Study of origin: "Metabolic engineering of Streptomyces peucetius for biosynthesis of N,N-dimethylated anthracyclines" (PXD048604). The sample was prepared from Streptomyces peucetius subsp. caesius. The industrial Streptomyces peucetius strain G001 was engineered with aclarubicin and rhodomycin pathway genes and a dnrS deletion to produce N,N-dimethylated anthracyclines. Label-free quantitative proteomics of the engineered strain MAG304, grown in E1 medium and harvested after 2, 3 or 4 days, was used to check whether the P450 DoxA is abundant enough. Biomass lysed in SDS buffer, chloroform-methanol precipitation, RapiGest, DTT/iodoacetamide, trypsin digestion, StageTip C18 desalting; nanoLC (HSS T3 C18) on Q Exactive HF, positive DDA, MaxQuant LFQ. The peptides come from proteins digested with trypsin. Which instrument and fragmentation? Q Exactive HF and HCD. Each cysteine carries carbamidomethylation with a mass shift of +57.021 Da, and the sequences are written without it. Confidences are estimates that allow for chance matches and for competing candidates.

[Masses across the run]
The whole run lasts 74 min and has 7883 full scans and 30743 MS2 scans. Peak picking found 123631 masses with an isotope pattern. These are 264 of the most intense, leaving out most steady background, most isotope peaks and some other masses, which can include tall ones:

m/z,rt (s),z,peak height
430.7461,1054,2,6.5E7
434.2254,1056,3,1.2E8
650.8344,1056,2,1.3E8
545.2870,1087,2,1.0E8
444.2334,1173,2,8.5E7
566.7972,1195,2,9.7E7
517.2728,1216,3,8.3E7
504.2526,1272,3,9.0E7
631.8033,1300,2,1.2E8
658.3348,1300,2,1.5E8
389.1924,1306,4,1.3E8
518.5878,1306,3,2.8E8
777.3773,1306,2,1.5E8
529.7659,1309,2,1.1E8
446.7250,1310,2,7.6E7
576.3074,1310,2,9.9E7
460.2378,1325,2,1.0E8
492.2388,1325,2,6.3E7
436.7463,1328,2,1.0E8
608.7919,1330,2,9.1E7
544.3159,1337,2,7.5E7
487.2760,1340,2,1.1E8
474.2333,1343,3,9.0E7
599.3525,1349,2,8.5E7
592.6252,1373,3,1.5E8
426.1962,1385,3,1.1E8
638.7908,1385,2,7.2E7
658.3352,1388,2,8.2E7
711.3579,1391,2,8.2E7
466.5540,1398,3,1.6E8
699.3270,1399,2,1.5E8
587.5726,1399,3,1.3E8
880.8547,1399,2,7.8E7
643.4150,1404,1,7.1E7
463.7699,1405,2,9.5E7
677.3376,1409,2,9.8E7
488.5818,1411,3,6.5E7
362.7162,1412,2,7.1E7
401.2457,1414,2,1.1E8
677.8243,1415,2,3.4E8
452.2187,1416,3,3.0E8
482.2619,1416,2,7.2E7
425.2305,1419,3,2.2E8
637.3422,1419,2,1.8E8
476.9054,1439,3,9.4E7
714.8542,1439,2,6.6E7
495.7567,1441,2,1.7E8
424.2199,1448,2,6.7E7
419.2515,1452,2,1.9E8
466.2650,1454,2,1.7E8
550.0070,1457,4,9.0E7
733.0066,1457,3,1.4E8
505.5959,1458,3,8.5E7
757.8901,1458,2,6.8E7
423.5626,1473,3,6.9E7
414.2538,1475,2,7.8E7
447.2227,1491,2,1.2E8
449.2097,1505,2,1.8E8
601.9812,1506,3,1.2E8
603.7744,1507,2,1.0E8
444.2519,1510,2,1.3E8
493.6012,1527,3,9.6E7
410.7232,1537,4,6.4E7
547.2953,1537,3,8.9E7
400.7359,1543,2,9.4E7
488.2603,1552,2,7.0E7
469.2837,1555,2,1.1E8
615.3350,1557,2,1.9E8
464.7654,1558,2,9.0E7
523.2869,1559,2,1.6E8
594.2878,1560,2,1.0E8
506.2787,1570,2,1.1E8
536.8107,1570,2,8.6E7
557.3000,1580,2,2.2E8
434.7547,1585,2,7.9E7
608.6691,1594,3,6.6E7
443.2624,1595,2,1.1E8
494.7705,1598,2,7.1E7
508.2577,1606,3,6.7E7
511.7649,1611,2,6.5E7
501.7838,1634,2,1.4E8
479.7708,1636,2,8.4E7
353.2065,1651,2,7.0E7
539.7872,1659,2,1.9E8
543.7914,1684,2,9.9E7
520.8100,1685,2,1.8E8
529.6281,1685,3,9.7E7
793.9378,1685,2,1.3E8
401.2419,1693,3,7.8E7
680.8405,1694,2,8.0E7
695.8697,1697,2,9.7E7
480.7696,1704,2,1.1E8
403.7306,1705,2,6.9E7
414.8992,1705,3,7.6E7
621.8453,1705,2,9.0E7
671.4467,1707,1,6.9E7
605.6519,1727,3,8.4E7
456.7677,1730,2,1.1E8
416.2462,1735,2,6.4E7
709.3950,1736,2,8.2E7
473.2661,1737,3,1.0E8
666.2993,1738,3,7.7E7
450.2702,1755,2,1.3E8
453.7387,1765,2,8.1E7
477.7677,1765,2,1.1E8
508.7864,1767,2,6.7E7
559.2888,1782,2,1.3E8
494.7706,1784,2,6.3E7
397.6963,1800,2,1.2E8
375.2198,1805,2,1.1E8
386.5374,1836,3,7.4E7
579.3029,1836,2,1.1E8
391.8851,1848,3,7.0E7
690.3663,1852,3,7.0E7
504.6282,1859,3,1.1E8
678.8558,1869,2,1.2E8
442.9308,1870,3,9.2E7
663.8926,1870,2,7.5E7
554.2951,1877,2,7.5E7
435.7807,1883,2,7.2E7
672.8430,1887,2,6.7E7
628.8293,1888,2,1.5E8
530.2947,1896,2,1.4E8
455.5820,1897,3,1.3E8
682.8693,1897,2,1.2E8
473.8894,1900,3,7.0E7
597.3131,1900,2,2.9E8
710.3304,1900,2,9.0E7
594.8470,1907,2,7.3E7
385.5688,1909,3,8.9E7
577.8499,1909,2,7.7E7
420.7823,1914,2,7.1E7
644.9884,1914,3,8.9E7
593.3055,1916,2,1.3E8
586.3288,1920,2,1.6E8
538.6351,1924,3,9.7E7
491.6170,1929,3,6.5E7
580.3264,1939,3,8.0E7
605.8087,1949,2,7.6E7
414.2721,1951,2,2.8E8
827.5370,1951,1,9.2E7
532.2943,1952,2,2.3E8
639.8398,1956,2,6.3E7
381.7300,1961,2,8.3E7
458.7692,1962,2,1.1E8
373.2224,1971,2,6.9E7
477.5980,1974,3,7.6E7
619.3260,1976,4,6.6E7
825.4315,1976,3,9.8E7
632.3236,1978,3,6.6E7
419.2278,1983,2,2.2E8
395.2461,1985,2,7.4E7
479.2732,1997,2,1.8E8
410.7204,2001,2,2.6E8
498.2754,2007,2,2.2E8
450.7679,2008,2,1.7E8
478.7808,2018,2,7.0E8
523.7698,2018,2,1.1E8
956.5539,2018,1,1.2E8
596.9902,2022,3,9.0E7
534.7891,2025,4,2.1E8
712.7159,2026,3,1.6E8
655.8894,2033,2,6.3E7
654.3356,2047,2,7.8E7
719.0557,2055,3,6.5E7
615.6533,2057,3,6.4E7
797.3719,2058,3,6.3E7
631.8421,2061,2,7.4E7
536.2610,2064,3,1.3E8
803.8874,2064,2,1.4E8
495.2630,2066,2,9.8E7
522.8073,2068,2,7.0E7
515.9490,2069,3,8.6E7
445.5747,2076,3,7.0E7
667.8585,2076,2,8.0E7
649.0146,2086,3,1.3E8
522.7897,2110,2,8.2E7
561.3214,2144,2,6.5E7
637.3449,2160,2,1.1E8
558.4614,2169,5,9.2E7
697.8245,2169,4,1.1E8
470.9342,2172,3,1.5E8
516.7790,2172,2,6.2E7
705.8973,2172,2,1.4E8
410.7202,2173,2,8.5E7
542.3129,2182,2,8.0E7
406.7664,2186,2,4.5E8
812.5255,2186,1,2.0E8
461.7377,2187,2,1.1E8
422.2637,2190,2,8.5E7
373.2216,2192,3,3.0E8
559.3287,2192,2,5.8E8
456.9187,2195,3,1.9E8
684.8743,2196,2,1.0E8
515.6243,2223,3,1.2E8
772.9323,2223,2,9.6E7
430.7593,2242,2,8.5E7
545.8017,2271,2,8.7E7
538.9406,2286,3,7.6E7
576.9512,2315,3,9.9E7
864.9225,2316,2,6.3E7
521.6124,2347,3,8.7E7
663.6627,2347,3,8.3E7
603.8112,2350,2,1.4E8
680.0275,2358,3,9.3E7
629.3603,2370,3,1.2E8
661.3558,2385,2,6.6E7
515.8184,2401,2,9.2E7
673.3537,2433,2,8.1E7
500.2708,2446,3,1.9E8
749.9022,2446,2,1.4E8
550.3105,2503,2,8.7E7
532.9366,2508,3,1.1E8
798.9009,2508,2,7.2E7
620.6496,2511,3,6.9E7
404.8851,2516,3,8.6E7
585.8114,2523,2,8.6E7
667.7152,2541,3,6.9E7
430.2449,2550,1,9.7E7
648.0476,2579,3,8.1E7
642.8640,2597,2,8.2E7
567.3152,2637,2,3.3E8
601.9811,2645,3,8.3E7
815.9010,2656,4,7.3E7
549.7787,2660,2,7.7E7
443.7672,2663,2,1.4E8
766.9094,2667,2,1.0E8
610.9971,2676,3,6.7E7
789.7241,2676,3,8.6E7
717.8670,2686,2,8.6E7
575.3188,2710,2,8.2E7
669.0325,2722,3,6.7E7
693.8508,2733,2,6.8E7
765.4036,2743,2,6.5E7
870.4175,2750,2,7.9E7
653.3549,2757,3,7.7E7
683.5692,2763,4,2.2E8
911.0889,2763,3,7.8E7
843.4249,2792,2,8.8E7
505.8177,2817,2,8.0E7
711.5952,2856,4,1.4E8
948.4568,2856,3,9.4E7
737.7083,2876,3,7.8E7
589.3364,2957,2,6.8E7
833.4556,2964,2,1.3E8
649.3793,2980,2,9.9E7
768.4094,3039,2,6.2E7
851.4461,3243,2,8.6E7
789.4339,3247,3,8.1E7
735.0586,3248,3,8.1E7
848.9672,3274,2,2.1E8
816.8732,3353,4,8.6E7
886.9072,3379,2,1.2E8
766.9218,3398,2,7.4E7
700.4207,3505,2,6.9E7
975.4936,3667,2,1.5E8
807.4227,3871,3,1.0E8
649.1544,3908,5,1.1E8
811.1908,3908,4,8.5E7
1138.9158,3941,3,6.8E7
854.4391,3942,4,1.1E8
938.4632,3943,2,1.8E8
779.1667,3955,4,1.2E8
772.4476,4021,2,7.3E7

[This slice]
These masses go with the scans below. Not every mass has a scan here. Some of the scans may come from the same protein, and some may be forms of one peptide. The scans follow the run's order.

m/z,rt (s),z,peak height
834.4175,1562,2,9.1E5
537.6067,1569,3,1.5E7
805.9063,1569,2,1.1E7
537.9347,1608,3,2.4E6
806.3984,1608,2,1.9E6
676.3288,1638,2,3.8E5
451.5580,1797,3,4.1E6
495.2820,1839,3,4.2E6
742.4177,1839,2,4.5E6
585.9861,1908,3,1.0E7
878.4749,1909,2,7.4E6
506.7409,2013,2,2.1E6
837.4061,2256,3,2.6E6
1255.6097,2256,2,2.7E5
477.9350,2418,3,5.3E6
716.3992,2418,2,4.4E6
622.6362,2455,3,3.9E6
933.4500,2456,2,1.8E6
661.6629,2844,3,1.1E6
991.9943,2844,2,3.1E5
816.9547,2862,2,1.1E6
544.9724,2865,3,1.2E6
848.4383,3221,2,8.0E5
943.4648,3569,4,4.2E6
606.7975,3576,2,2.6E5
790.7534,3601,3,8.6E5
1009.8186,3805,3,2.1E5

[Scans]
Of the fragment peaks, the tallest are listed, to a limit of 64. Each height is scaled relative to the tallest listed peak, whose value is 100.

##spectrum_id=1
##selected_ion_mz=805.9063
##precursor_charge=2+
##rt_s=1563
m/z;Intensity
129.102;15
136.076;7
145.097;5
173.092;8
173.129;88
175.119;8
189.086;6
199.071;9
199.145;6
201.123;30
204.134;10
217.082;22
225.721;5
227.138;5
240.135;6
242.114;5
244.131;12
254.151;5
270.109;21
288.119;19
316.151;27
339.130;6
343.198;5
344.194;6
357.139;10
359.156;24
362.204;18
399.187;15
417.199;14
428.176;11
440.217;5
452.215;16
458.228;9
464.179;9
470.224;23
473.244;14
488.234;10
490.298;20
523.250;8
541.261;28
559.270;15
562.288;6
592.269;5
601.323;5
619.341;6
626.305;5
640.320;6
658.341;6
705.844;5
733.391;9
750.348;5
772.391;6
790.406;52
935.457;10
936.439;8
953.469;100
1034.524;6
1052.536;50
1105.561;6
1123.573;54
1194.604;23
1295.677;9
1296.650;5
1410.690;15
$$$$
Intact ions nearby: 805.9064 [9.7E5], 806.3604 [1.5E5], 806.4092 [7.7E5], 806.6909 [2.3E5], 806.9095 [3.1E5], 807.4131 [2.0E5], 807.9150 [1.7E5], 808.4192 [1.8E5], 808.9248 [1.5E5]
Assignment: SIDTAAVYGNEKGTGK
Match confidence: 99%
Identified fragments: y2 = 204.13; y4 = 362.20; y5 = 490.30; y6 = 619.34; y7 = 733.39; y8 = 790.41; y9 = 953.47; y10 = 1052.54; y11 = 1123.57; y11²⁺ = 562.29; y12 = 1194.60; y14 = 1410.69; y14²⁺ = 705.84; b2 = 201.12; b3 = 316.15; b4 = 417.20; b5 = 488.23; b6 = 559.27; b7 = 658.34; y1-H2O = 129.10; y4-H2O = 344.19; y8-H2O = 772.39; y9-H2O = 935.46; y9-NH3 = 936.44; y10-H2O = 1034.52; y11-H2O = 1105.56; b4-H2O = 399.19; b5-H2O = 470.22; b6-H2O = 541.26; a2 = 173.13; internal TA-CO = 145.10; internal TA = 173.09; internal DT-CO = 189.09; internal DT-H2O = 199.07; internal DT = 217.08; internal TAA = 244.13; internal DTA-H2O = 270.11; internal DTA = 288.12; internal TAAV = 343.20; internal DTAA = 359.16; internal YGNE = 464.18; immonium Y = 136.08

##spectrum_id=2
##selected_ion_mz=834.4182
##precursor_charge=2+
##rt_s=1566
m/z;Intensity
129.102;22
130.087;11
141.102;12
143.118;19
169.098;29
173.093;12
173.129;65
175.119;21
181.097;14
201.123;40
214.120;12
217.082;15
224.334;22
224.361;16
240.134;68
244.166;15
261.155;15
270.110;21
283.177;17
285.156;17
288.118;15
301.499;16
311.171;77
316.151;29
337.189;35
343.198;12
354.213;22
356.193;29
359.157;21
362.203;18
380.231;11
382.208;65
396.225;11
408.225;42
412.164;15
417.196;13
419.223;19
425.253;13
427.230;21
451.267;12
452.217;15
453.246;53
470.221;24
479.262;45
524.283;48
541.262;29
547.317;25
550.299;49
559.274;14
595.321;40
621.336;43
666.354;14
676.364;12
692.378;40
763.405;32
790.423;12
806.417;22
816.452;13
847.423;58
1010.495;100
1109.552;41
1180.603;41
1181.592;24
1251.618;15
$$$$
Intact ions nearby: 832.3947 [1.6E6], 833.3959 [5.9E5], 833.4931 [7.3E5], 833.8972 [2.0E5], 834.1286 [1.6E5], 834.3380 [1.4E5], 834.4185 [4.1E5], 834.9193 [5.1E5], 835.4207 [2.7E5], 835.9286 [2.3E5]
Assignment: not identified

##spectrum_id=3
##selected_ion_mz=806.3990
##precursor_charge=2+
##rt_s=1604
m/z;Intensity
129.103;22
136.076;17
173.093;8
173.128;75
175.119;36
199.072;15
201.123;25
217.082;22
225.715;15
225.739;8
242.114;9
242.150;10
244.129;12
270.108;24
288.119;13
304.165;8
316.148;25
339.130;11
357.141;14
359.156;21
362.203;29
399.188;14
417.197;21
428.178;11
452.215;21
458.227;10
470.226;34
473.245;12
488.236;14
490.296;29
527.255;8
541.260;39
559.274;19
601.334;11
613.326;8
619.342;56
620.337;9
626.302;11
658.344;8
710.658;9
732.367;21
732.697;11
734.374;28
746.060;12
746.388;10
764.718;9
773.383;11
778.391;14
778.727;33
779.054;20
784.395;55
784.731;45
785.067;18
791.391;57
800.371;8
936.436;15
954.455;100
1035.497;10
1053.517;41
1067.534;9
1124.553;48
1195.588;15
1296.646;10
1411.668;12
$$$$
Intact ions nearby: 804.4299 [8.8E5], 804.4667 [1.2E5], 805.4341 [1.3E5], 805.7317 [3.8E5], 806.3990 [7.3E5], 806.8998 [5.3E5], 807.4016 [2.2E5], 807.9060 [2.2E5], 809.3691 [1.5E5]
Compared with scan 1, the neutral mass is about 0.99 Da heavier. Recurring here: scan 1's b3, b4, b5, b6, b7, y4, y5 and y6. Shifted by that mass: scan 1's y7 to 734.37, y8 to 791.39, y9 to 954.46, y10 to 1053.52, y11 to 1124.55.
Assignment: SIDTAAVYGN[+0.9840]EKGTGK
Match confidence: 99%
Identified fragments: y4 = 362.20; y5 = 490.30; y6 = 619.34; y7 = 734.37; y8 = 791.39; y9 = 954.46; y10 = 1053.52; y10²⁺ = 527.26; y11 = 1124.55; y12 = 1195.59; y13 = 1296.65; y14 = 1411.67; b2 = 201.12; b3 = 316.15; b4 = 417.20; b5 = 488.24; b6 = 559.27; b7 = 658.34; y1-H2O = 129.10; y6-H2O = 601.33; y8-H2O = 773.38; y9-H2O = 936.44; y10-H2O = 1035.50; b4-H2O = 399.19; b5-H2O = 470.23; b6-H2O = 541.26; a2 = 173.13; internal TA = 173.09; internal DT-H2O = 199.07; internal DT = 217.08; internal AAV = 242.15; internal TAA = 244.13; internal DTA-H2O = 270.11; internal DTA = 288.12; internal DTAA = 359.16; immonium Y = 136.08

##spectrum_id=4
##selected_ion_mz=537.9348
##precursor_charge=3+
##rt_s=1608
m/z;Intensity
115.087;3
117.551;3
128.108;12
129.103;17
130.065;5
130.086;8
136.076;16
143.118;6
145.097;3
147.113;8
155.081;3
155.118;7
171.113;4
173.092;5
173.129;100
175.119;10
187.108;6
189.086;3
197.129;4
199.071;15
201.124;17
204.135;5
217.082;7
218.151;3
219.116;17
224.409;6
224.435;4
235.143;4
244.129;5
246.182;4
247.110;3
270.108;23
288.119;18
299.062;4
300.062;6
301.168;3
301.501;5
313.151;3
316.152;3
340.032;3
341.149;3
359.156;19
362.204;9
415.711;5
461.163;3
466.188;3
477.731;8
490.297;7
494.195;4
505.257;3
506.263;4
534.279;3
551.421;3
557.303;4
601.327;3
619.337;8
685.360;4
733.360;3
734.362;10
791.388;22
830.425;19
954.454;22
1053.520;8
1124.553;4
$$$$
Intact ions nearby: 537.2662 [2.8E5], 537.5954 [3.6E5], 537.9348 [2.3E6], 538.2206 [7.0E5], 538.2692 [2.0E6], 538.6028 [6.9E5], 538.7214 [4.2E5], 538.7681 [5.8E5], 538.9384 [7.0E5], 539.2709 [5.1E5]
The same neutral mass as scan 3, at another charge and at about the same time. Recurring here: scan 3's y4, y5, y6, y7, y8, y9, y10 and y11.
Assignment: SIDTAAVYGN[+0.9840]EKGTGK
Match confidence: 99%
Identified fragments: y1 = 147.11; y2 = 204.14; y4 = 362.20; y5 = 490.30; y6 = 619.34; y7 = 734.36; y8 = 791.39; y9 = 954.45; y9²⁺ = 477.73; y10 = 1053.52; y11 = 1124.55; b2 = 201.12; b3 = 316.15; y1-H2O = 129.10; y1-NH3 = 130.09; y2-NH3 = 187.11; y4-NH3²⁺ = 173.09; y6-H2O = 601.33; y6-H2O²⁺ = 301.17; a2 = 173.13; internal AV-CO = 143.12; internal AV = 171.11; internal DT-CO = 189.09; internal DT-H2O = 199.07; internal DT = 217.08; internal TAA = 244.13; internal DTA-H2O = 270.11; internal DTA = 288.12; internal DTAA = 359.16; immonium Y = 136.08

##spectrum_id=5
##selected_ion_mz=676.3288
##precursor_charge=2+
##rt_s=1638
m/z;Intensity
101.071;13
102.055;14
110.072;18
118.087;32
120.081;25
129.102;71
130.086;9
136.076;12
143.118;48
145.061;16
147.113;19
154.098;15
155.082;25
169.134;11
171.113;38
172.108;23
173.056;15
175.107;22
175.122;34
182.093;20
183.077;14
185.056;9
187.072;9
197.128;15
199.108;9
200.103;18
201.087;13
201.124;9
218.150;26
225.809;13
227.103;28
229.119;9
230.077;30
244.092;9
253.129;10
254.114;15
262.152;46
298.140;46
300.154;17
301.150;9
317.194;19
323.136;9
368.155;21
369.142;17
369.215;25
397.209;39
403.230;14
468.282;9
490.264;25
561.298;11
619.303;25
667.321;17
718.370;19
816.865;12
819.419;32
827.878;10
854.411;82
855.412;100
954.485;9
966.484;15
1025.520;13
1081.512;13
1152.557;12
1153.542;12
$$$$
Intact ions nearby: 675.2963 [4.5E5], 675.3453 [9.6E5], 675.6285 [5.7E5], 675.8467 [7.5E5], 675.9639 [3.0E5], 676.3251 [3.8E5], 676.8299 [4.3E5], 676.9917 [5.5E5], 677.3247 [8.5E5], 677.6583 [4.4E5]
Assignment: QAADFTVESGQAK
Match confidence: 99%
From: Substrate-binding domain-containing protein (OGH68_31555, A0ABY6IF89)
Identified fragments: y1 = 147.11; y2 = 218.15; y4 = 403.23; y5 = 490.26; y6 = 619.30; y7 = 718.37; y8 = 819.42; y9 = 966.48; y10 = 1081.51; y11 = 1152.56; b2 = 200.10; y1-H2O = 129.10; y1-NH3 = 130.09; y2-NH3 = 201.12; y6-H2O²⁺ = 301.15; b2-H2O = 182.09; b2-NH3 = 183.08; b3-H2O = 253.13; b3-NH3 = 254.11; b4-H2O = 368.16; b4-NH3 = 369.14; a1 = 101.07; a2 = 172.11; prec-H2O²⁺ = 667.32; immonium E = 102.06; immonium F = 120.08

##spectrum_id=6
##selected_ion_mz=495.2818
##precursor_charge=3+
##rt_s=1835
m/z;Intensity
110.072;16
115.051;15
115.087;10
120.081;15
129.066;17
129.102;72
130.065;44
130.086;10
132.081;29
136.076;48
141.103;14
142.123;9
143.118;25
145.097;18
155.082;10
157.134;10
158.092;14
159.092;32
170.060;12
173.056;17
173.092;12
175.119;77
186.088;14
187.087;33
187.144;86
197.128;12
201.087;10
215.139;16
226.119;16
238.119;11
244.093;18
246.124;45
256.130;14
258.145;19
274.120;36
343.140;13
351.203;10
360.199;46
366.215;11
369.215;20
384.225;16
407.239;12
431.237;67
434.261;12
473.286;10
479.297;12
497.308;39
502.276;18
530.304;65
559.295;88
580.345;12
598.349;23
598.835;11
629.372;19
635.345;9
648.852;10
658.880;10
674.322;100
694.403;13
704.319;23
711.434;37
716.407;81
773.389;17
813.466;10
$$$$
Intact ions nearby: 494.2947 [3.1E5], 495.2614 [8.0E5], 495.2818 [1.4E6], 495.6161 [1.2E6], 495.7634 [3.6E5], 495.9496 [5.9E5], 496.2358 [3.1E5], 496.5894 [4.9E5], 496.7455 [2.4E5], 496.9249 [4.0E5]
Assignment: TIKPGTLVDGAAGQR
Match confidence: 99%
Identified fragments: y1 = 175.12; y3 = 360.20; y4 = 431.24; y5 = 502.28; y6 = 559.30; y7 = 674.32; y8 = 773.39; y13²⁺ = 635.35; b2 = 215.14; b5 = 497.31; b7 = 711.43; y1-NH3 = 158.09; b2-H2O = 197.13; b5-H2O = 479.30; b6-H2O = 580.35; a2 = 187.14; internal GA = 129.07; internal PG = 155.08; internal DG = 173.06; internal GQ = 186.09; internal PGT-H2O = 238.12; internal DGA = 244.09; internal PGT = 256.13; internal PGTL = 369.22; internal KPGT = 384.23

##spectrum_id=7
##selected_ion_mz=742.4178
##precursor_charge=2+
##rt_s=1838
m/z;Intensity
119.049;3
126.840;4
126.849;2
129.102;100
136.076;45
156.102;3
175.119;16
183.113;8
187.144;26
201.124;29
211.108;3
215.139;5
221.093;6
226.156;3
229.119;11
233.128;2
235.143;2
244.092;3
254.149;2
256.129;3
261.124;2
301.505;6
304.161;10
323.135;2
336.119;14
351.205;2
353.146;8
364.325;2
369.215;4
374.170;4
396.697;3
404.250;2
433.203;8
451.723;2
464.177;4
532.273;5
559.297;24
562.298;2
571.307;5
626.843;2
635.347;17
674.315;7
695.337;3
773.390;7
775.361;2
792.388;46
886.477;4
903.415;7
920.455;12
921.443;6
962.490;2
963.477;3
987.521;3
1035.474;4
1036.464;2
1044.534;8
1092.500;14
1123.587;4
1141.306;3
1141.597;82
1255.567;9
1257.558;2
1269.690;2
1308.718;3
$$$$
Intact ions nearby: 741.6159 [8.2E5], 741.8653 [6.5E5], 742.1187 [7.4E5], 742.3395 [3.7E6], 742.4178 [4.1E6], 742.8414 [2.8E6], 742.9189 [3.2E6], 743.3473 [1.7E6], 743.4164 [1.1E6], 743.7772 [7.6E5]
Same neutral mass as scan 6, at another charge and at about the same time. The peaks in common include that scan's b2, y1, y6, y7, y8 and y13²⁺.
Assignment: TIKPGTLVDGAAGQR
Match confidence: 99%
Identified fragments: y1 = 175.12; y6 = 559.30; y7 = 674.32; y8 = 773.39; y9 = 886.48; y10 = 987.52; y11 = 1044.53; y12 = 1141.60; y12²⁺ = 571.31; y13 = 1269.69; y13²⁺ = 635.35; b2 = 215.14; y12-H2O = 1123.59; y12-H2O²⁺ = 562.30; y13-NH3²⁺ = 626.84; a2 = 187.14; internal DGA = 244.09; internal PGT = 256.13; internal PGTL = 369.22
Further peaks fit a co-eluting peptide: EVYGDQPYVEER [z=2] - b2 = 229.12; y2 = 304.16; y3 = 433.20; y4 = 532.27; y5 = 695.34; y6 = 792.39; y8 = 1035.47; y9 = 1092.50; y10 = 1255.57

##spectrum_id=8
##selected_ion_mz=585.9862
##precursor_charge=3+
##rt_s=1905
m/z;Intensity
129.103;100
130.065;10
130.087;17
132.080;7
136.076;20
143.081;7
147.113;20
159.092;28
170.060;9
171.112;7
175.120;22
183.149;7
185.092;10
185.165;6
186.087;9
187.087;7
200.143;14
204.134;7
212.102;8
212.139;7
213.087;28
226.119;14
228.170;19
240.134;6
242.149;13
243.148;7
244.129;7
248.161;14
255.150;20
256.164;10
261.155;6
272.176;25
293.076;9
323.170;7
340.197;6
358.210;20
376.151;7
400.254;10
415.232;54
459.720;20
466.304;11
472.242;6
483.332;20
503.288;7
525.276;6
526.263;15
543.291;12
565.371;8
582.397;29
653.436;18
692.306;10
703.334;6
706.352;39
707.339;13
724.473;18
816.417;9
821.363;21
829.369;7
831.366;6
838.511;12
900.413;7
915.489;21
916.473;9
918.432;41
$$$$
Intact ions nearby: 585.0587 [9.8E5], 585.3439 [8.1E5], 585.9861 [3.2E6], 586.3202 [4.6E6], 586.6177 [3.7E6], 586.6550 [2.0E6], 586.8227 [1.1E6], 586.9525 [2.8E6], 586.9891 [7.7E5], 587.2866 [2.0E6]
Assignment: KLIQVAANPDYQGPNK
Match confidence: 99%
Identified fragments: y1 = 147.11; y2 = 261.16; y3 = 358.21; y4 = 415.23; y5 = 543.29; y6 = 706.35; y8 = 918.43; y8²⁺ = 459.72; b4 = 483.33; b5 = 582.40; b6 = 653.44; b7 = 724.47; b8 = 838.51; y1-H2O = 129.10; y1-NH3 = 130.09; y2-NH3 = 244.13; y3-H2O = 340.20; y5-NH3 = 526.26; y8-H2O = 900.41; b4-NH3 = 466.30; b5-NH3 = 565.37; internal AA = 143.08; internal VA = 171.11; internal PD-CO = 185.09; internal AN = 186.09; internal NP = 212.10; internal PD = 213.09; internal IQ = 242.15; internal PDY = 376.15; immonium Y = 136.08

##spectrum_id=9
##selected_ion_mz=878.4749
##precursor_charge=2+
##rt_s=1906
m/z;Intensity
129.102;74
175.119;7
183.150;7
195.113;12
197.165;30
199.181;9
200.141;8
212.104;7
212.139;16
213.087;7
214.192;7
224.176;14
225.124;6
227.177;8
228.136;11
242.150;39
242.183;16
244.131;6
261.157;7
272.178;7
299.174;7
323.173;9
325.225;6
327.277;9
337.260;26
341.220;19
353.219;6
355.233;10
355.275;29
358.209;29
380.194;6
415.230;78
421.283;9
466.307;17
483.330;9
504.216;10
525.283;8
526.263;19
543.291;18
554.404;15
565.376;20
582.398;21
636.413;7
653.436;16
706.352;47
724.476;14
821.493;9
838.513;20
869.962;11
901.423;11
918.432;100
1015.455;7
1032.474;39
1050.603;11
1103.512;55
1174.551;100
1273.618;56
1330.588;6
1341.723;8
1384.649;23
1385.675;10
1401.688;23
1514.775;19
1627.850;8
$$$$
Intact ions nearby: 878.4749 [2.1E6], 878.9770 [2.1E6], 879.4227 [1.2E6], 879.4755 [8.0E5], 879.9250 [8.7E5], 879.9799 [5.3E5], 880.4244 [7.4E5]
The same neutral mass as scan 8, at another charge and at about the same time. Recurring here: scan 8's b7, b8, y2, y3, y4, y5, y6 and y8.
Assignment: KLIQVAANPDYQGPNK
Match confidence: 99%
Identified fragments: y2 = 261.16; y3 = 358.21; y4 = 415.23; y5 = 543.29; y6 = 706.35; y8 = 918.43; y9 = 1032.47; y10 = 1103.51; y11 = 1174.55; y12 = 1273.62; y13 = 1401.69; y14 = 1514.78; y15 = 1627.85; b2 = 242.18; b3 = 355.28; b4 = 483.33; b5 = 582.40; b6 = 653.44; b7 = 724.48; b8 = 838.51; b10 = 1050.60; b12 = 1341.72; y1-H2O = 129.10; y2-NH3 = 244.13; y5-NH3 = 526.26; y9-NH3 = 1015.46; y13-NH3 = 1384.65; b2-H2O = 224.18; b3-H2O = 337.26; b4-NH3 = 466.31; b5-NH3 = 565.38; b6-NH3 = 636.41; b8-NH3 = 821.49; a2 = 214.19; a3 = 327.28; a5 = 554.40; prec-NH3²⁺ = 869.96; internal LI-CO = 199.18; internal QV-CO = 200.14; internal NP = 212.10; internal PD = 213.09; internal LI = 227.18; internal QV = 228.14; internal IQ = 242.15; internal QVA = 299.17; internal IQV = 341.22; internal LIQ = 355.23

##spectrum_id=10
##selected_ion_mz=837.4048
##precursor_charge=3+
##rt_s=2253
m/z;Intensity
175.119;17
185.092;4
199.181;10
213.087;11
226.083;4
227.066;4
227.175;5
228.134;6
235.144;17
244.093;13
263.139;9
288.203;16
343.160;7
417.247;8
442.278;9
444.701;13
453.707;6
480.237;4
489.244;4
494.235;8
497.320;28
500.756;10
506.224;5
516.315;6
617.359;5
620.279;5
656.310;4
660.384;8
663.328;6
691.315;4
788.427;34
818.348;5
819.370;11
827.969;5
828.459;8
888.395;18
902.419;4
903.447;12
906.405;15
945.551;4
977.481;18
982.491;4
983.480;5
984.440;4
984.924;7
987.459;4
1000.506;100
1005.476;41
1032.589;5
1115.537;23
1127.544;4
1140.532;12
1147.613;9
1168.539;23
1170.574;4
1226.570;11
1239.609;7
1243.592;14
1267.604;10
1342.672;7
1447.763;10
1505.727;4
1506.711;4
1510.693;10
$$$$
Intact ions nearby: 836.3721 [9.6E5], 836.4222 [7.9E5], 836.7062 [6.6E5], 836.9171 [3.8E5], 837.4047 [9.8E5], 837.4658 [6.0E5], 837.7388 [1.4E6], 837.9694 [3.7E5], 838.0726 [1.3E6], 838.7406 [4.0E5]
Assignment: YGARGDAQSVYVQDPDGNTVELR
Match confidence: 99%
Identified fragments: y1 = 175.12; y2 = 288.20; y3 = 417.25; y4 = 516.32; y5 = 617.36; y7 = 788.43; y8 = 903.45; y9 = 1000.51; y9²⁺ = 500.76; y10 = 1115.54; y11 = 1243.59; y12 = 1342.67; y13 = 1505.73; b6 = 620.28; b7 = 691.32; b8 = 819.37; b9 = 906.41; b9²⁺ = 453.71; b10 = 1005.48; b11 = 1168.54; b12 = 1267.60; b14 = 1510.69; y9-H2O = 982.49; y9-NH3 = 983.48; y11-NH3 = 1226.57; y12-NH3²⁺ = 663.33; b9-H2O = 888.40; b9-H2O²⁺ = 444.70; b10-H2O = 987.46; b10-H2O²⁺ = 494.24; a10 = 977.48; a12 = 1239.61; internal DP-CO = 185.09; internal DP = 213.09; internal VQ = 228.13; internal VY-CO = 235.14; internal QD = 244.09; internal VY = 263.14; internal VQD = 343.16; internal YVQD = 506.22
Further peaks fit a co-eluting peptide: ILSGGVDSTALYPPKR [z=2] - b2 = 227.18; y4 = 497.32; y5 = 660.38; y8 = 945.55; y9 = 1032.59; y10 = 1147.61; y14 = 1447.76

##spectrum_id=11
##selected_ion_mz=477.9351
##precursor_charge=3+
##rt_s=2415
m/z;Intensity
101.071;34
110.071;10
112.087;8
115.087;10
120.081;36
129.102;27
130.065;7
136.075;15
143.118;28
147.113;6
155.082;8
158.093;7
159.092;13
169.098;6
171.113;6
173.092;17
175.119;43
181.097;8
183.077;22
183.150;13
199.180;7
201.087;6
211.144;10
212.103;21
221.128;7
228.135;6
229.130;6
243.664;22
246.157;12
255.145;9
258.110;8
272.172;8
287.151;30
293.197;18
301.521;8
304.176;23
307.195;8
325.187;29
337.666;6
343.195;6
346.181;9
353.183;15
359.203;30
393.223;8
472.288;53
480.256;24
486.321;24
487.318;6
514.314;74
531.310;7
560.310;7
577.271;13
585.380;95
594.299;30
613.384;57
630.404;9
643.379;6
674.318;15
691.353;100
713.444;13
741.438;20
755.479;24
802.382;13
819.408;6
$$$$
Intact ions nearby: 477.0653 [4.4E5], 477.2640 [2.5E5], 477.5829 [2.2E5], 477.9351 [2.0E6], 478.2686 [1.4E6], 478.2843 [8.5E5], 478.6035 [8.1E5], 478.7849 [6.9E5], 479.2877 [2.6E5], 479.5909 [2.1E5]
Assignment: FRPLVQPNSFAR
Match confidence: 99%
Identified fragments: y1 = 175.12; y2 = 246.16; y3 = 393.22; y4 = 480.26; y5 = 594.30; y6 = 691.35; y6²⁺ = 346.18; y7 = 819.41; b2 = 304.18; b4 = 514.31; b5 = 613.38; b5²⁺ = 307.20; b6 = 741.44; y1-NH3 = 158.09; y2-NH3 = 229.13; y5-NH3 = 577.27; y6-NH3 = 674.32; y6-NH3²⁺ = 337.67; y7-NH3 = 802.38; b2-NH3 = 287.15; a4 = 486.32; a6 = 713.44; internal PL-CO = 183.15; internal PL = 211.14; internal PN = 212.10; internal VQ = 228.14; internal VQP = 325.19; immonium Q = 101.07; immonium R-NH3 = 112.09; immonium F = 120.08

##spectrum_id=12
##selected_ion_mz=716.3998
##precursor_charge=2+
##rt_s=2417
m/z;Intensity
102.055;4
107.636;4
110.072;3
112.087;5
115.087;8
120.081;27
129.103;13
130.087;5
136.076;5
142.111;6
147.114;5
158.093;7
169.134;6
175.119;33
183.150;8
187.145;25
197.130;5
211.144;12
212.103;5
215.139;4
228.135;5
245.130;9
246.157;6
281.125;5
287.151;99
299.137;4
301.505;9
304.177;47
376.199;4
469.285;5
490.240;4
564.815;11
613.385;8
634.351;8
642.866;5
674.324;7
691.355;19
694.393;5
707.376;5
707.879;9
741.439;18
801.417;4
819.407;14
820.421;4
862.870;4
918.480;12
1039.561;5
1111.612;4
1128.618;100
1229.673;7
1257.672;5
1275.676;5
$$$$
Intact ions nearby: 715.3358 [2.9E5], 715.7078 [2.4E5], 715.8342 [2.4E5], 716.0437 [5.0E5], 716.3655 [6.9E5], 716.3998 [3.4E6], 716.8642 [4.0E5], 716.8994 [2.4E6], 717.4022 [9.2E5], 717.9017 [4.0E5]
Same neutral mass as scan 11, at another charge and at about the same time. Shared peaks include that scan's b2, b5, b6, y1, y2, y6 and y7.
Assignment: FRPLVQPNSFAR
Match confidence: 99%
Identified fragments: y1 = 175.12; y2 = 246.16; y6 = 691.36; y7 = 819.41; y8 = 918.48; y10 = 1128.62; y10²⁺ = 564.82; y11²⁺ = 642.87; b2 = 304.18; b5 = 613.39; b6 = 741.44; b9 = 1039.56; b11 = 1257.67; y1-NH3 = 158.09; y3-NH3 = 376.20; y6-NH3 = 674.32; y10-NH3 = 1111.61; y11-NH3²⁺ = 634.35; b2-NH3 = 287.15; a11 = 1229.67; prec-NH3²⁺ = 707.88; internal PL-CO = 183.15; internal PL = 211.14; internal PN = 212.10; internal VQ = 228.14; internal PNS-H2O = 281.13; internal PNS = 299.14; immonium R-NH3 = 112.09; immonium F = 120.08

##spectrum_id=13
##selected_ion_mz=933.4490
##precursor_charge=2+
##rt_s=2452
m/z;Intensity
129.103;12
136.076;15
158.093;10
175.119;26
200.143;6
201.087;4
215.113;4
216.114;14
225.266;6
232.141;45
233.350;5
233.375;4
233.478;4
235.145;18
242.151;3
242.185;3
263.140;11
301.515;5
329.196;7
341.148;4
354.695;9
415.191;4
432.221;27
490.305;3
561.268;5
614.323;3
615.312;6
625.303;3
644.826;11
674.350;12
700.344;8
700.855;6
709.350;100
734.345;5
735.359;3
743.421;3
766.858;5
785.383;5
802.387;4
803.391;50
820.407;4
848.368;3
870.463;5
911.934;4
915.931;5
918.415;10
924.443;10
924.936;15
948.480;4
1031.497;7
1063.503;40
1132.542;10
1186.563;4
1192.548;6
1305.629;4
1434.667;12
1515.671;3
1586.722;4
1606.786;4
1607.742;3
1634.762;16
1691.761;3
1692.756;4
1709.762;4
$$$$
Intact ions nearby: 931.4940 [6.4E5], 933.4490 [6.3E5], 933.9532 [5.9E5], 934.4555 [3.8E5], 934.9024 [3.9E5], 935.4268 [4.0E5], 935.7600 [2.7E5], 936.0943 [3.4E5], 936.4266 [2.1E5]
Assignment: YVADERTLDELEAEGR
Match confidence: 99%
Identified fragments: y1 = 175.12; y2 = 232.14; y4 = 432.22; y5 = 561.27; y6 = 674.35; y7 = 803.39; y8 = 918.42; y9 = 1031.50; y10 = 1132.54; y11²⁺ = 644.83; y12²⁺ = 709.35; y13²⁺ = 766.86; y14²⁺ = 802.39; b2 = 263.14; b6 = 734.35; b8 = 948.48; b9 = 1063.50; b10 = 1192.55; b11 = 1305.63; b12 = 1434.67; b14 = 1634.76; b15 = 1691.76; y1-NH3 = 158.09; y2-NH3 = 215.11; y4-NH3 = 415.19; y7-H2O = 785.38; y12-H2O²⁺ = 700.34; y13-NH3 = 1515.67; y14-NH3 = 1586.72; a2 = 235.15; prec-H2O²⁺ = 924.44; prec-NH3²⁺ = 924.94; internal EA = 201.09; immonium Y = 136.08; b15 isotope = 1692.76

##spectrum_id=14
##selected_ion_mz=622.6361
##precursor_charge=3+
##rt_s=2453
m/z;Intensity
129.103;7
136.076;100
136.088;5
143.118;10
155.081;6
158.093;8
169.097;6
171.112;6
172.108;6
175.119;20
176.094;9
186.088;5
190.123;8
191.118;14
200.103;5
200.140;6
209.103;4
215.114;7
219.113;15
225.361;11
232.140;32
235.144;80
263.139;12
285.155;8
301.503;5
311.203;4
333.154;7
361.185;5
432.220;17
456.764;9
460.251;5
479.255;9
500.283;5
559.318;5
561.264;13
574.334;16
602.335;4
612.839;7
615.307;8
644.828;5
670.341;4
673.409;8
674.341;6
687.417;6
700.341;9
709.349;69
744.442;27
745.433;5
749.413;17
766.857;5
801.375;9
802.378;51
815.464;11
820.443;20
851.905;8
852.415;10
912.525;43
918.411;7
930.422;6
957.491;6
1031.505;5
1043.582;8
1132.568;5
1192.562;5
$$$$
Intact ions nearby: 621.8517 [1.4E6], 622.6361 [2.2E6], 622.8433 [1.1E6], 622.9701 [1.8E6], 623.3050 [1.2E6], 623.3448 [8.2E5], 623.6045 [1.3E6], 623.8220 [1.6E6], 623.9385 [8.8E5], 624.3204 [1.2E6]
The same neutral mass as scan 13, at another charge and at about the same time. Shared peaks include that scan's y5, y6, y8, y9, y11²⁺, y12²⁺, y13²⁺ and y14²⁺.
Assignment: YVADERTLDELEAEGR
Match confidence: 99%
Identified fragments: y1 = 175.12; y2 = 232.14; y3 = 361.19; y4 = 432.22; y5 = 561.26; y6 = 674.34; y8 = 918.41; y9 = 1031.51; y10 = 1132.57; y11²⁺ = 644.83; y12²⁺ = 709.35; y13²⁺ = 766.86; y14²⁺ = 802.38; y15²⁺ = 851.91; b2 = 263.14; b10 = 1192.56; y1-NH3 = 158.09; y2-NH3 = 215.11; y12-H2O²⁺ = 700.34; a2 = 235.14; internal VA-CO = 143.12; internal VA = 171.11; internal ERTL = 500.28; immonium Y = 136.08

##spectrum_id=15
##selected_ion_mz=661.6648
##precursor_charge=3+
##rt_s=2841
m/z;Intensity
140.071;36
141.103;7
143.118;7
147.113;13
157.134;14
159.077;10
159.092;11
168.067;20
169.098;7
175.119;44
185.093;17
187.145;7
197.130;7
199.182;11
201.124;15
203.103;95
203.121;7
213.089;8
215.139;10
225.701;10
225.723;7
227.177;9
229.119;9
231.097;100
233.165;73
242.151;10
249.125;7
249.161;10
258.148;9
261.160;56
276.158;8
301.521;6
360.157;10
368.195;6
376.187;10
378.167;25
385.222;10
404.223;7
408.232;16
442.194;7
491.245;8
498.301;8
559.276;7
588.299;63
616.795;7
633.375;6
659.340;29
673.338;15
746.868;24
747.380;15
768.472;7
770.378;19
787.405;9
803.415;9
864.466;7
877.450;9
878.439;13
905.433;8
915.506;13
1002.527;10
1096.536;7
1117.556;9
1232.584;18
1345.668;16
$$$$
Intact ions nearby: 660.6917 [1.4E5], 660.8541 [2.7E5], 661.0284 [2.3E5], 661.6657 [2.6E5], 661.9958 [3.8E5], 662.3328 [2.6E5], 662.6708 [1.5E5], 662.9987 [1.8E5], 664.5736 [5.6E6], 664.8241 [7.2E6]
Assignment: TEFLFLDDSKQAPSQEK
Match confidence: 99%
Identified fragments: y1 = 147.11; y2 = 276.16; y3 = 404.22; y5 = 588.30; y6 = 659.34; y7 = 787.41; y8 = 915.51; y9 = 1002.53; y10 = 1117.56; y10²⁺ = 559.28; y11 = 1232.58; y11²⁺ = 616.80; y12 = 1345.67; y12²⁺ = 673.34; y14²⁺ = 803.42; b2 = 231.10; b3 = 378.17; b4 = 491.25; b13²⁺ = 746.87; y2-H2O = 258.15; y7-NH3 = 770.38; b2-H2O = 213.09; b3-H2O = 360.16; a2 = 203.10; internal AP-CO = 141.10; internal AP = 169.10; internal PS = 185.09; internal LD-CO = 201.12; internal LD = 229.12; internal FL-CO = 233.17; internal FL = 261.16; internal FLD = 376.19; internal FLF = 408.23; internal PSQE = 442.19

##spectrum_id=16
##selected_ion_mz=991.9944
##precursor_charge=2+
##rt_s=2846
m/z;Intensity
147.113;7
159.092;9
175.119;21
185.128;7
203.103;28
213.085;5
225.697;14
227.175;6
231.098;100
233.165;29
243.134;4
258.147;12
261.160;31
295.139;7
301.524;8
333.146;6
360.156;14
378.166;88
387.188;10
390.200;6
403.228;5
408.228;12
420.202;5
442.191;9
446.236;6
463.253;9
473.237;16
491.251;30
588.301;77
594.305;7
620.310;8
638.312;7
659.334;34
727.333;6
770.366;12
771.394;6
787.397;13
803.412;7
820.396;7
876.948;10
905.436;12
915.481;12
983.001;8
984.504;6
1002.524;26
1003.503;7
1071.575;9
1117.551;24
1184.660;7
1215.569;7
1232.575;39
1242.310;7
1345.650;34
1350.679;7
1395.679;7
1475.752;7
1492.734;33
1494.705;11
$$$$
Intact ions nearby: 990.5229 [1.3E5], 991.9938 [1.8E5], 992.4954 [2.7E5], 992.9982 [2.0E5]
The same neutral mass as scan 15, in a different charge state and at about the same time. Shared peaks include that scan's y5, y6, y7, y9, y10, y11, y12 and y14²⁺.
Assignment: TEFLFLDDSKQAPSQEK
Match confidence: 99%
Identified fragments: y1 = 147.11; y5 = 588.30; y6 = 659.33; y7 = 787.40; y8 = 915.48; y9 = 1002.52; y10 = 1117.55; y11 = 1232.58; y12 = 1345.65; y14²⁺ = 803.41; y15²⁺ = 876.95; b2 = 231.10; b3 = 378.17; b4 = 491.25; b5 = 638.31; b12 = 1395.68; b13 = 1492.73; y2-H2O = 258.15; y3-NH3 = 387.19; y7-NH3 = 770.37; y9-H2O = 984.50; b2-H2O = 213.09; b3-H2O = 360.16; b4-H2O = 473.24; b5-H2O = 620.31; a2 = 203.10; a4 = 463.25; internal FL-CO = 233.17; internal FL = 261.16; internal EFL = 390.20; internal FLF = 408.23; internal PSQE = 442.19

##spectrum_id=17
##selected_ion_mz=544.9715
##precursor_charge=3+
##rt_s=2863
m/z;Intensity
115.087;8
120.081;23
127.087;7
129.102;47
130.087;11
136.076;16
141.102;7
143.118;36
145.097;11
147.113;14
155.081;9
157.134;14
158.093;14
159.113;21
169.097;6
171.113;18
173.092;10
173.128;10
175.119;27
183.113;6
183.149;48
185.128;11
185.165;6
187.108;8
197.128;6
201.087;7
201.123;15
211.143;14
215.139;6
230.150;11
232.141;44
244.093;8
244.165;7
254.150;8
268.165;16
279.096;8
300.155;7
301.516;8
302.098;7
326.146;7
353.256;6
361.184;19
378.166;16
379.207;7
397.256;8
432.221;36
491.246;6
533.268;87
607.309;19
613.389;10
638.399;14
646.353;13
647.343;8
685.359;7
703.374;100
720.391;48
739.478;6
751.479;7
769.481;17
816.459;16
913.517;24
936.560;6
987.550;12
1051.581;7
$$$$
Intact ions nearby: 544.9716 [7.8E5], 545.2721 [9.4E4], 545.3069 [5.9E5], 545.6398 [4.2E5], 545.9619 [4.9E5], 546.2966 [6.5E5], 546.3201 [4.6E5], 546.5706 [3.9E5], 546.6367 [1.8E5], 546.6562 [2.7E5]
Assignment: TKYDVLPIGITAEGR
Match confidence: 98%
Identified fragments: y1 = 175.12; y2 = 232.14; y3 = 361.18; y4 = 432.22; y5 = 533.27; y6 = 646.35; y7 = 703.37; y8 = 816.46; y9 = 913.52; b2 = 230.15; b5 = 607.31; b6 = 720.39; b9 = 987.55; y1-NH3 = 158.09; y7-H2O = 685.36; internal IG-CO = 143.12; internal TA-CO = 145.10; internal TA-H2O = 155.08; internal IG = 171.11; internal TA = 173.09; internal LP-CO = 183.15; internal IT-H2O = 197.13; internal AE = 201.09; internal LP = 211.14; internal IT = 215.14; internal PIG = 268.17; internal YD = 279.10; internal YDV = 378.17; immonium Y = 136.08

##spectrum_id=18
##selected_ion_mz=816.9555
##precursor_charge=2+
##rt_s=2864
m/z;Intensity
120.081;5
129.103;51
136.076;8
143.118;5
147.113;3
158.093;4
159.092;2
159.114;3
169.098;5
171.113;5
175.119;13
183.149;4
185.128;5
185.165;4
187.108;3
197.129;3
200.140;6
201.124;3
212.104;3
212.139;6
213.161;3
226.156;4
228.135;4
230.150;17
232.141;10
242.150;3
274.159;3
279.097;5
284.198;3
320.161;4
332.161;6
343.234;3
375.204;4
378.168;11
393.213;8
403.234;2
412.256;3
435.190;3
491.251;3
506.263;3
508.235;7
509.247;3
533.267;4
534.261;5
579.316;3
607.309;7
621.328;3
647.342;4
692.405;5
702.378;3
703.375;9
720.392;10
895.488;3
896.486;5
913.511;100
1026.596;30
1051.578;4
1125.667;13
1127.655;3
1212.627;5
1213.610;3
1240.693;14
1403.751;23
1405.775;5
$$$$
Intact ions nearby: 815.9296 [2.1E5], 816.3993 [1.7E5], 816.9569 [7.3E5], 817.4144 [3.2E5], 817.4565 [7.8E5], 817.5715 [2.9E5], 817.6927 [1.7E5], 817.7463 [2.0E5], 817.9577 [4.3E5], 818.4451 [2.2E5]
Same neutral mass as scan 17, at another charge and at about the same time. The peaks in common include scan 17's b2, b5, b6, y1, y2, y5, y7 and y9.
Assignment: TKYDVLPIGITAEGR
Match confidence: 99%
Identified fragments: y1 = 175.12; y2 = 232.14; y5 = 533.27; y7 = 703.38; y9 = 913.51; y10 = 1026.60; y11 = 1125.67; y12 = 1240.69; y13 = 1403.75; y13²⁺ = 702.38; b2 = 230.15; b3 = 393.21; b4 = 508.24; b5 = 607.31; b6 = 720.39; y1-NH3 = 158.09; y9-NH3 = 896.49; b2-H2O = 212.14; b3-H2O = 375.20; a5 = 579.32; internal IG-CO = 143.12; internal IG = 171.11; internal VL-CO = 185.17; internal VL = 213.16; internal YD = 279.10; internal IGI = 284.20; internal YDV = 378.17; internal YDVL = 491.25; internal KYDV = 506.26; immonium Y = 136.08

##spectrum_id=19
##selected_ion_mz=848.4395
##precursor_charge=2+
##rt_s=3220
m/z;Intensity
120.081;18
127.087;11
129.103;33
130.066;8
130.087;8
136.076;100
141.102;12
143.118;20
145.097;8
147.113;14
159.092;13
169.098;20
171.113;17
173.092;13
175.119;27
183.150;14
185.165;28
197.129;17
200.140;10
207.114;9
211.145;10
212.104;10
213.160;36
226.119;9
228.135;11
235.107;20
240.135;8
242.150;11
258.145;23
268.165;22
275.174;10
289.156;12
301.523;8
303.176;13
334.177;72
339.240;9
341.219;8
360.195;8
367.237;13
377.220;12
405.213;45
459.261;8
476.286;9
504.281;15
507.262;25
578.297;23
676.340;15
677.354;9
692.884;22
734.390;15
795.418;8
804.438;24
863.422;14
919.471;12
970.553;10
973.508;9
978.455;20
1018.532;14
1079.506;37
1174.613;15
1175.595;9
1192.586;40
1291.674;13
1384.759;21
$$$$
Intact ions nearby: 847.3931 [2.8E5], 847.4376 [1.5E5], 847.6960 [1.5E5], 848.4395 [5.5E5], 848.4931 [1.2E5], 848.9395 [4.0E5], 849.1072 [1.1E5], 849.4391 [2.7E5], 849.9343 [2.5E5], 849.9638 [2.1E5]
Assignment: GLYAVLTDEGVATMQK
Match confidence: 99%
Identified fragments: y1 = 147.11; y2 = 275.17; y4 = 507.26; y5 = 578.30; y6 = 677.35; y7 = 734.39; y8 = 863.42; y9 = 978.46; y10 = 1079.51; y11 = 1192.59; y12 = 1291.67; b2 = 171.11; b3 = 334.18; b4 = 405.21; b5 = 504.28; y1-H2O = 129.10; y1-NH3 = 130.09; y2-NH3 = 258.15; a2 = 143.12; a4 = 377.22; a5 = 476.29; internal AT-CO = 145.10; internal AT = 173.09; internal VL-CO = 185.17; internal YA-CO = 207.11; internal VL = 213.16; internal GVA = 228.14; internal YA = 235.11; immonium Y = 136.08

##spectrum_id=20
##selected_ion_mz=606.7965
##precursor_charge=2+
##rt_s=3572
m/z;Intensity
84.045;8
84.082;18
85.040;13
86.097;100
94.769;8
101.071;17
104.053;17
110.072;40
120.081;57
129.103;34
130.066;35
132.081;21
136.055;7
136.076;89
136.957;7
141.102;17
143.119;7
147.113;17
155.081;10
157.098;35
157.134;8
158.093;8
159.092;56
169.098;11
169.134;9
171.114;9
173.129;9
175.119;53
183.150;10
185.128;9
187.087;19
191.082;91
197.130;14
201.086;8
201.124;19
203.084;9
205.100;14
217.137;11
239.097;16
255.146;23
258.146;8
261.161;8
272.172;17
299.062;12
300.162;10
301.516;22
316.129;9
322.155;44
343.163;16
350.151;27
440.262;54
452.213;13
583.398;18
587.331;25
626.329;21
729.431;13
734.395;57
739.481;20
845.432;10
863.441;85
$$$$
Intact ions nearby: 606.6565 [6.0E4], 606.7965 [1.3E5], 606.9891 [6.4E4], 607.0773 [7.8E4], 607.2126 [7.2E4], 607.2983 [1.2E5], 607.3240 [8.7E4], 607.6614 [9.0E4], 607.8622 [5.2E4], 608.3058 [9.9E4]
Assignment: YWEFFPAPR
Match confidence: 99%
Identified fragments: y1 = 175.12; y2 = 272.17; y4 = 440.26; y5 = 587.33; y6 = 734.40; y7 = 863.44; b2 = 350.15; y1-NH3 = 158.09; y2-NH3 = 255.15; y7-H2O = 845.43; a2 = 322.16; internal PA-CO = 141.10; internal PA = 169.10; internal WE = 316.13; immonium E-H2O = 84.05; immonium F = 120.08; immonium Y = 136.08; immonium W = 159.09

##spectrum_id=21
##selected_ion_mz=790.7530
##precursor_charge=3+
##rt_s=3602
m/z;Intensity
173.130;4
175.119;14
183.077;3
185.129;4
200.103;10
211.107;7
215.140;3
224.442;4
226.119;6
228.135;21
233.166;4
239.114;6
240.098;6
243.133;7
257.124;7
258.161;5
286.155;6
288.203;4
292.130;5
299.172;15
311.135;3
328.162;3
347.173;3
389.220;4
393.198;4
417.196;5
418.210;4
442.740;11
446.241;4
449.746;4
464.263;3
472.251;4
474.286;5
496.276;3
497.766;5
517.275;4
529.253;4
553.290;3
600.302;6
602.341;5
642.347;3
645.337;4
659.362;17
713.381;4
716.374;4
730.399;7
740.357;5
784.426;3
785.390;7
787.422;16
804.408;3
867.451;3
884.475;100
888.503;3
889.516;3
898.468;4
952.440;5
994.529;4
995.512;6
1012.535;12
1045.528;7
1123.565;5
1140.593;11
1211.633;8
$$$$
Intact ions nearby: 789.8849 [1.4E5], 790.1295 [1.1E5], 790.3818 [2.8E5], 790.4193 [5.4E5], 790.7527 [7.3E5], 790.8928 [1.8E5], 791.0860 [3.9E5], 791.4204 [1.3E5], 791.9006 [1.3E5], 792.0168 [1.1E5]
Assignment: VQAFAGAASLELAQQPGAGGAWLR isolated at M+1
Match confidence: 99%
Identified fragments: y1 = 175.12; y2 = 288.20; y3 = 474.29; y5 = 602.34; y6 = 659.36; y7 = 730.40; y8 = 787.42; y9 = 884.48; y9²⁺ = 442.74; y10 = 1012.54; y11 = 1140.59; y12 = 1211.63; y18²⁺ = 898.47; b2 = 228.14; b3 = 299.17; b4 = 446.24; b5 = 517.28; b7 = 645.34; b8 = 716.37; b11 = 1045.53; y7-NH3 = 713.38; y9-NH3 = 867.45; y10-NH3 = 995.51; y11-NH3 = 1123.57; b2-NH3 = 211.11; b9-H2O = 785.39; internal LA = 185.13; internal QA = 200.10; internal LE-CO = 215.14; internal QP = 226.12; internal LE = 243.13; internal QQ = 257.12; internal AQQ = 328.16; internal QAF = 347.17; internal QAFA = 418.21

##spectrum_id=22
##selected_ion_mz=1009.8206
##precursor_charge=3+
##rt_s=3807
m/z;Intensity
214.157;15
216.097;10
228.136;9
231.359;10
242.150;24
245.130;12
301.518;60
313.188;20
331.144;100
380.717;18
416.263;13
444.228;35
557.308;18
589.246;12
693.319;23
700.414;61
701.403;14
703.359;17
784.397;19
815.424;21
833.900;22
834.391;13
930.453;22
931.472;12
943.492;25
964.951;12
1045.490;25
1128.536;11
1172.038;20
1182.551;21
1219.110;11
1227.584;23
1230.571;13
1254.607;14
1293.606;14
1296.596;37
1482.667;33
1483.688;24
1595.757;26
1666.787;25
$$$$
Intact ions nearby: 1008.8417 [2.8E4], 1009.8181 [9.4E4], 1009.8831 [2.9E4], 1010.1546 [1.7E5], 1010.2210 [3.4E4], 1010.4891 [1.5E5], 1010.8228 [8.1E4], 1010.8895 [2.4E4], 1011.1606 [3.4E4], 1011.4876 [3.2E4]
Assignment: MAQLLQAQSQFDALWNHDDDQGVGALR
Match confidence: 99%
From: Substrate-binding domain-containing protein (OGH68_31555, A0ABY6IF89)
Identified fragments: y4 = 416.26; y7 = 700.41; y8 = 815.42; y9 = 930.45; y10 = 1045.49; y11 = 1182.55; y12 = 1296.60; y13 = 1482.67; y14 = 1595.76; y15 = 1666.79; y15²⁺ = 833.90; y17²⁺ = 964.95; y21²⁺ = 1172.04; b3 = 331.14; b4 = 444.23; b5 = 557.31; internal QL-CO = 214.16; internal QS = 216.10; internal VGA = 228.14; internal QL = 242.15; internal AQL = 313.19

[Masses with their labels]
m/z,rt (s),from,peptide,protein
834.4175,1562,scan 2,unlabelled,-
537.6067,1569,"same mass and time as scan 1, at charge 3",SIDTAAVYGNEKGTGK,-
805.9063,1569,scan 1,SIDTAAVYGNEKGTGK,-
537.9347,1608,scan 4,SIDTAAVYGN[+0.9840]EKGTGK,-
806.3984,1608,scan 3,SIDTAAVYGN[+0.9840]EKGTGK,-
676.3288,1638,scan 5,QAADFTVESGQAK,Substrate-binding domain-containing protein (A0ABY6IF89)
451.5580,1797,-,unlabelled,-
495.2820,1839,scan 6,TIKPGTLVDGAAGQR,-
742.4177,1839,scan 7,TIKPGTLVDGAAGQR,-
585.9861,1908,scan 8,KLIQVAANPDYQGPNK,-
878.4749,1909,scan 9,KLIQVAANPDYQGPNK,-
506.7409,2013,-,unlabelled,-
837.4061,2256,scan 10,YGARGDAQSVYVQDPDGNTVELR,-
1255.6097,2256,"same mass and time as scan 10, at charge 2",YGARGDAQSVYVQDPDGNTVELR,-
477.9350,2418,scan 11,FRPLVQPNSFAR,-
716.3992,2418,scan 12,FRPLVQPNSFAR,-
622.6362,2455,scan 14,YVADERTLDELEAEGR,-
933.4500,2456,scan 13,YVADERTLDELEAEGR,-
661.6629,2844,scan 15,TEFLFLDDSKQAPSQEK,-
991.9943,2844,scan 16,TEFLFLDDSKQAPSQEK,-
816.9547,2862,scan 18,TKYDVLPIGITAEGR,-
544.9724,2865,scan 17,TKYDVLPIGITAEGR,-
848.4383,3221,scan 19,GLYAVLTDEGVATMQK,-
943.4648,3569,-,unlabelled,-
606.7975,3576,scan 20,YWEFFPAPR,-
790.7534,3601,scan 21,VQAFAGAASLELAQQPGAGGAWLR isolated at M+1,-
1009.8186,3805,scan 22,MAQLLQAQSQFDALWNHDDDQGVGALR,Substrate-binding domain-containing protein (A0ABY6IF89)

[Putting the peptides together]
- Scans 5 and 22: 2 peptides of Substrate-binding domain-containing protein (OGH68_31555, A0ABY6IF89). These scans cover residues 214-253 of its 345 residues.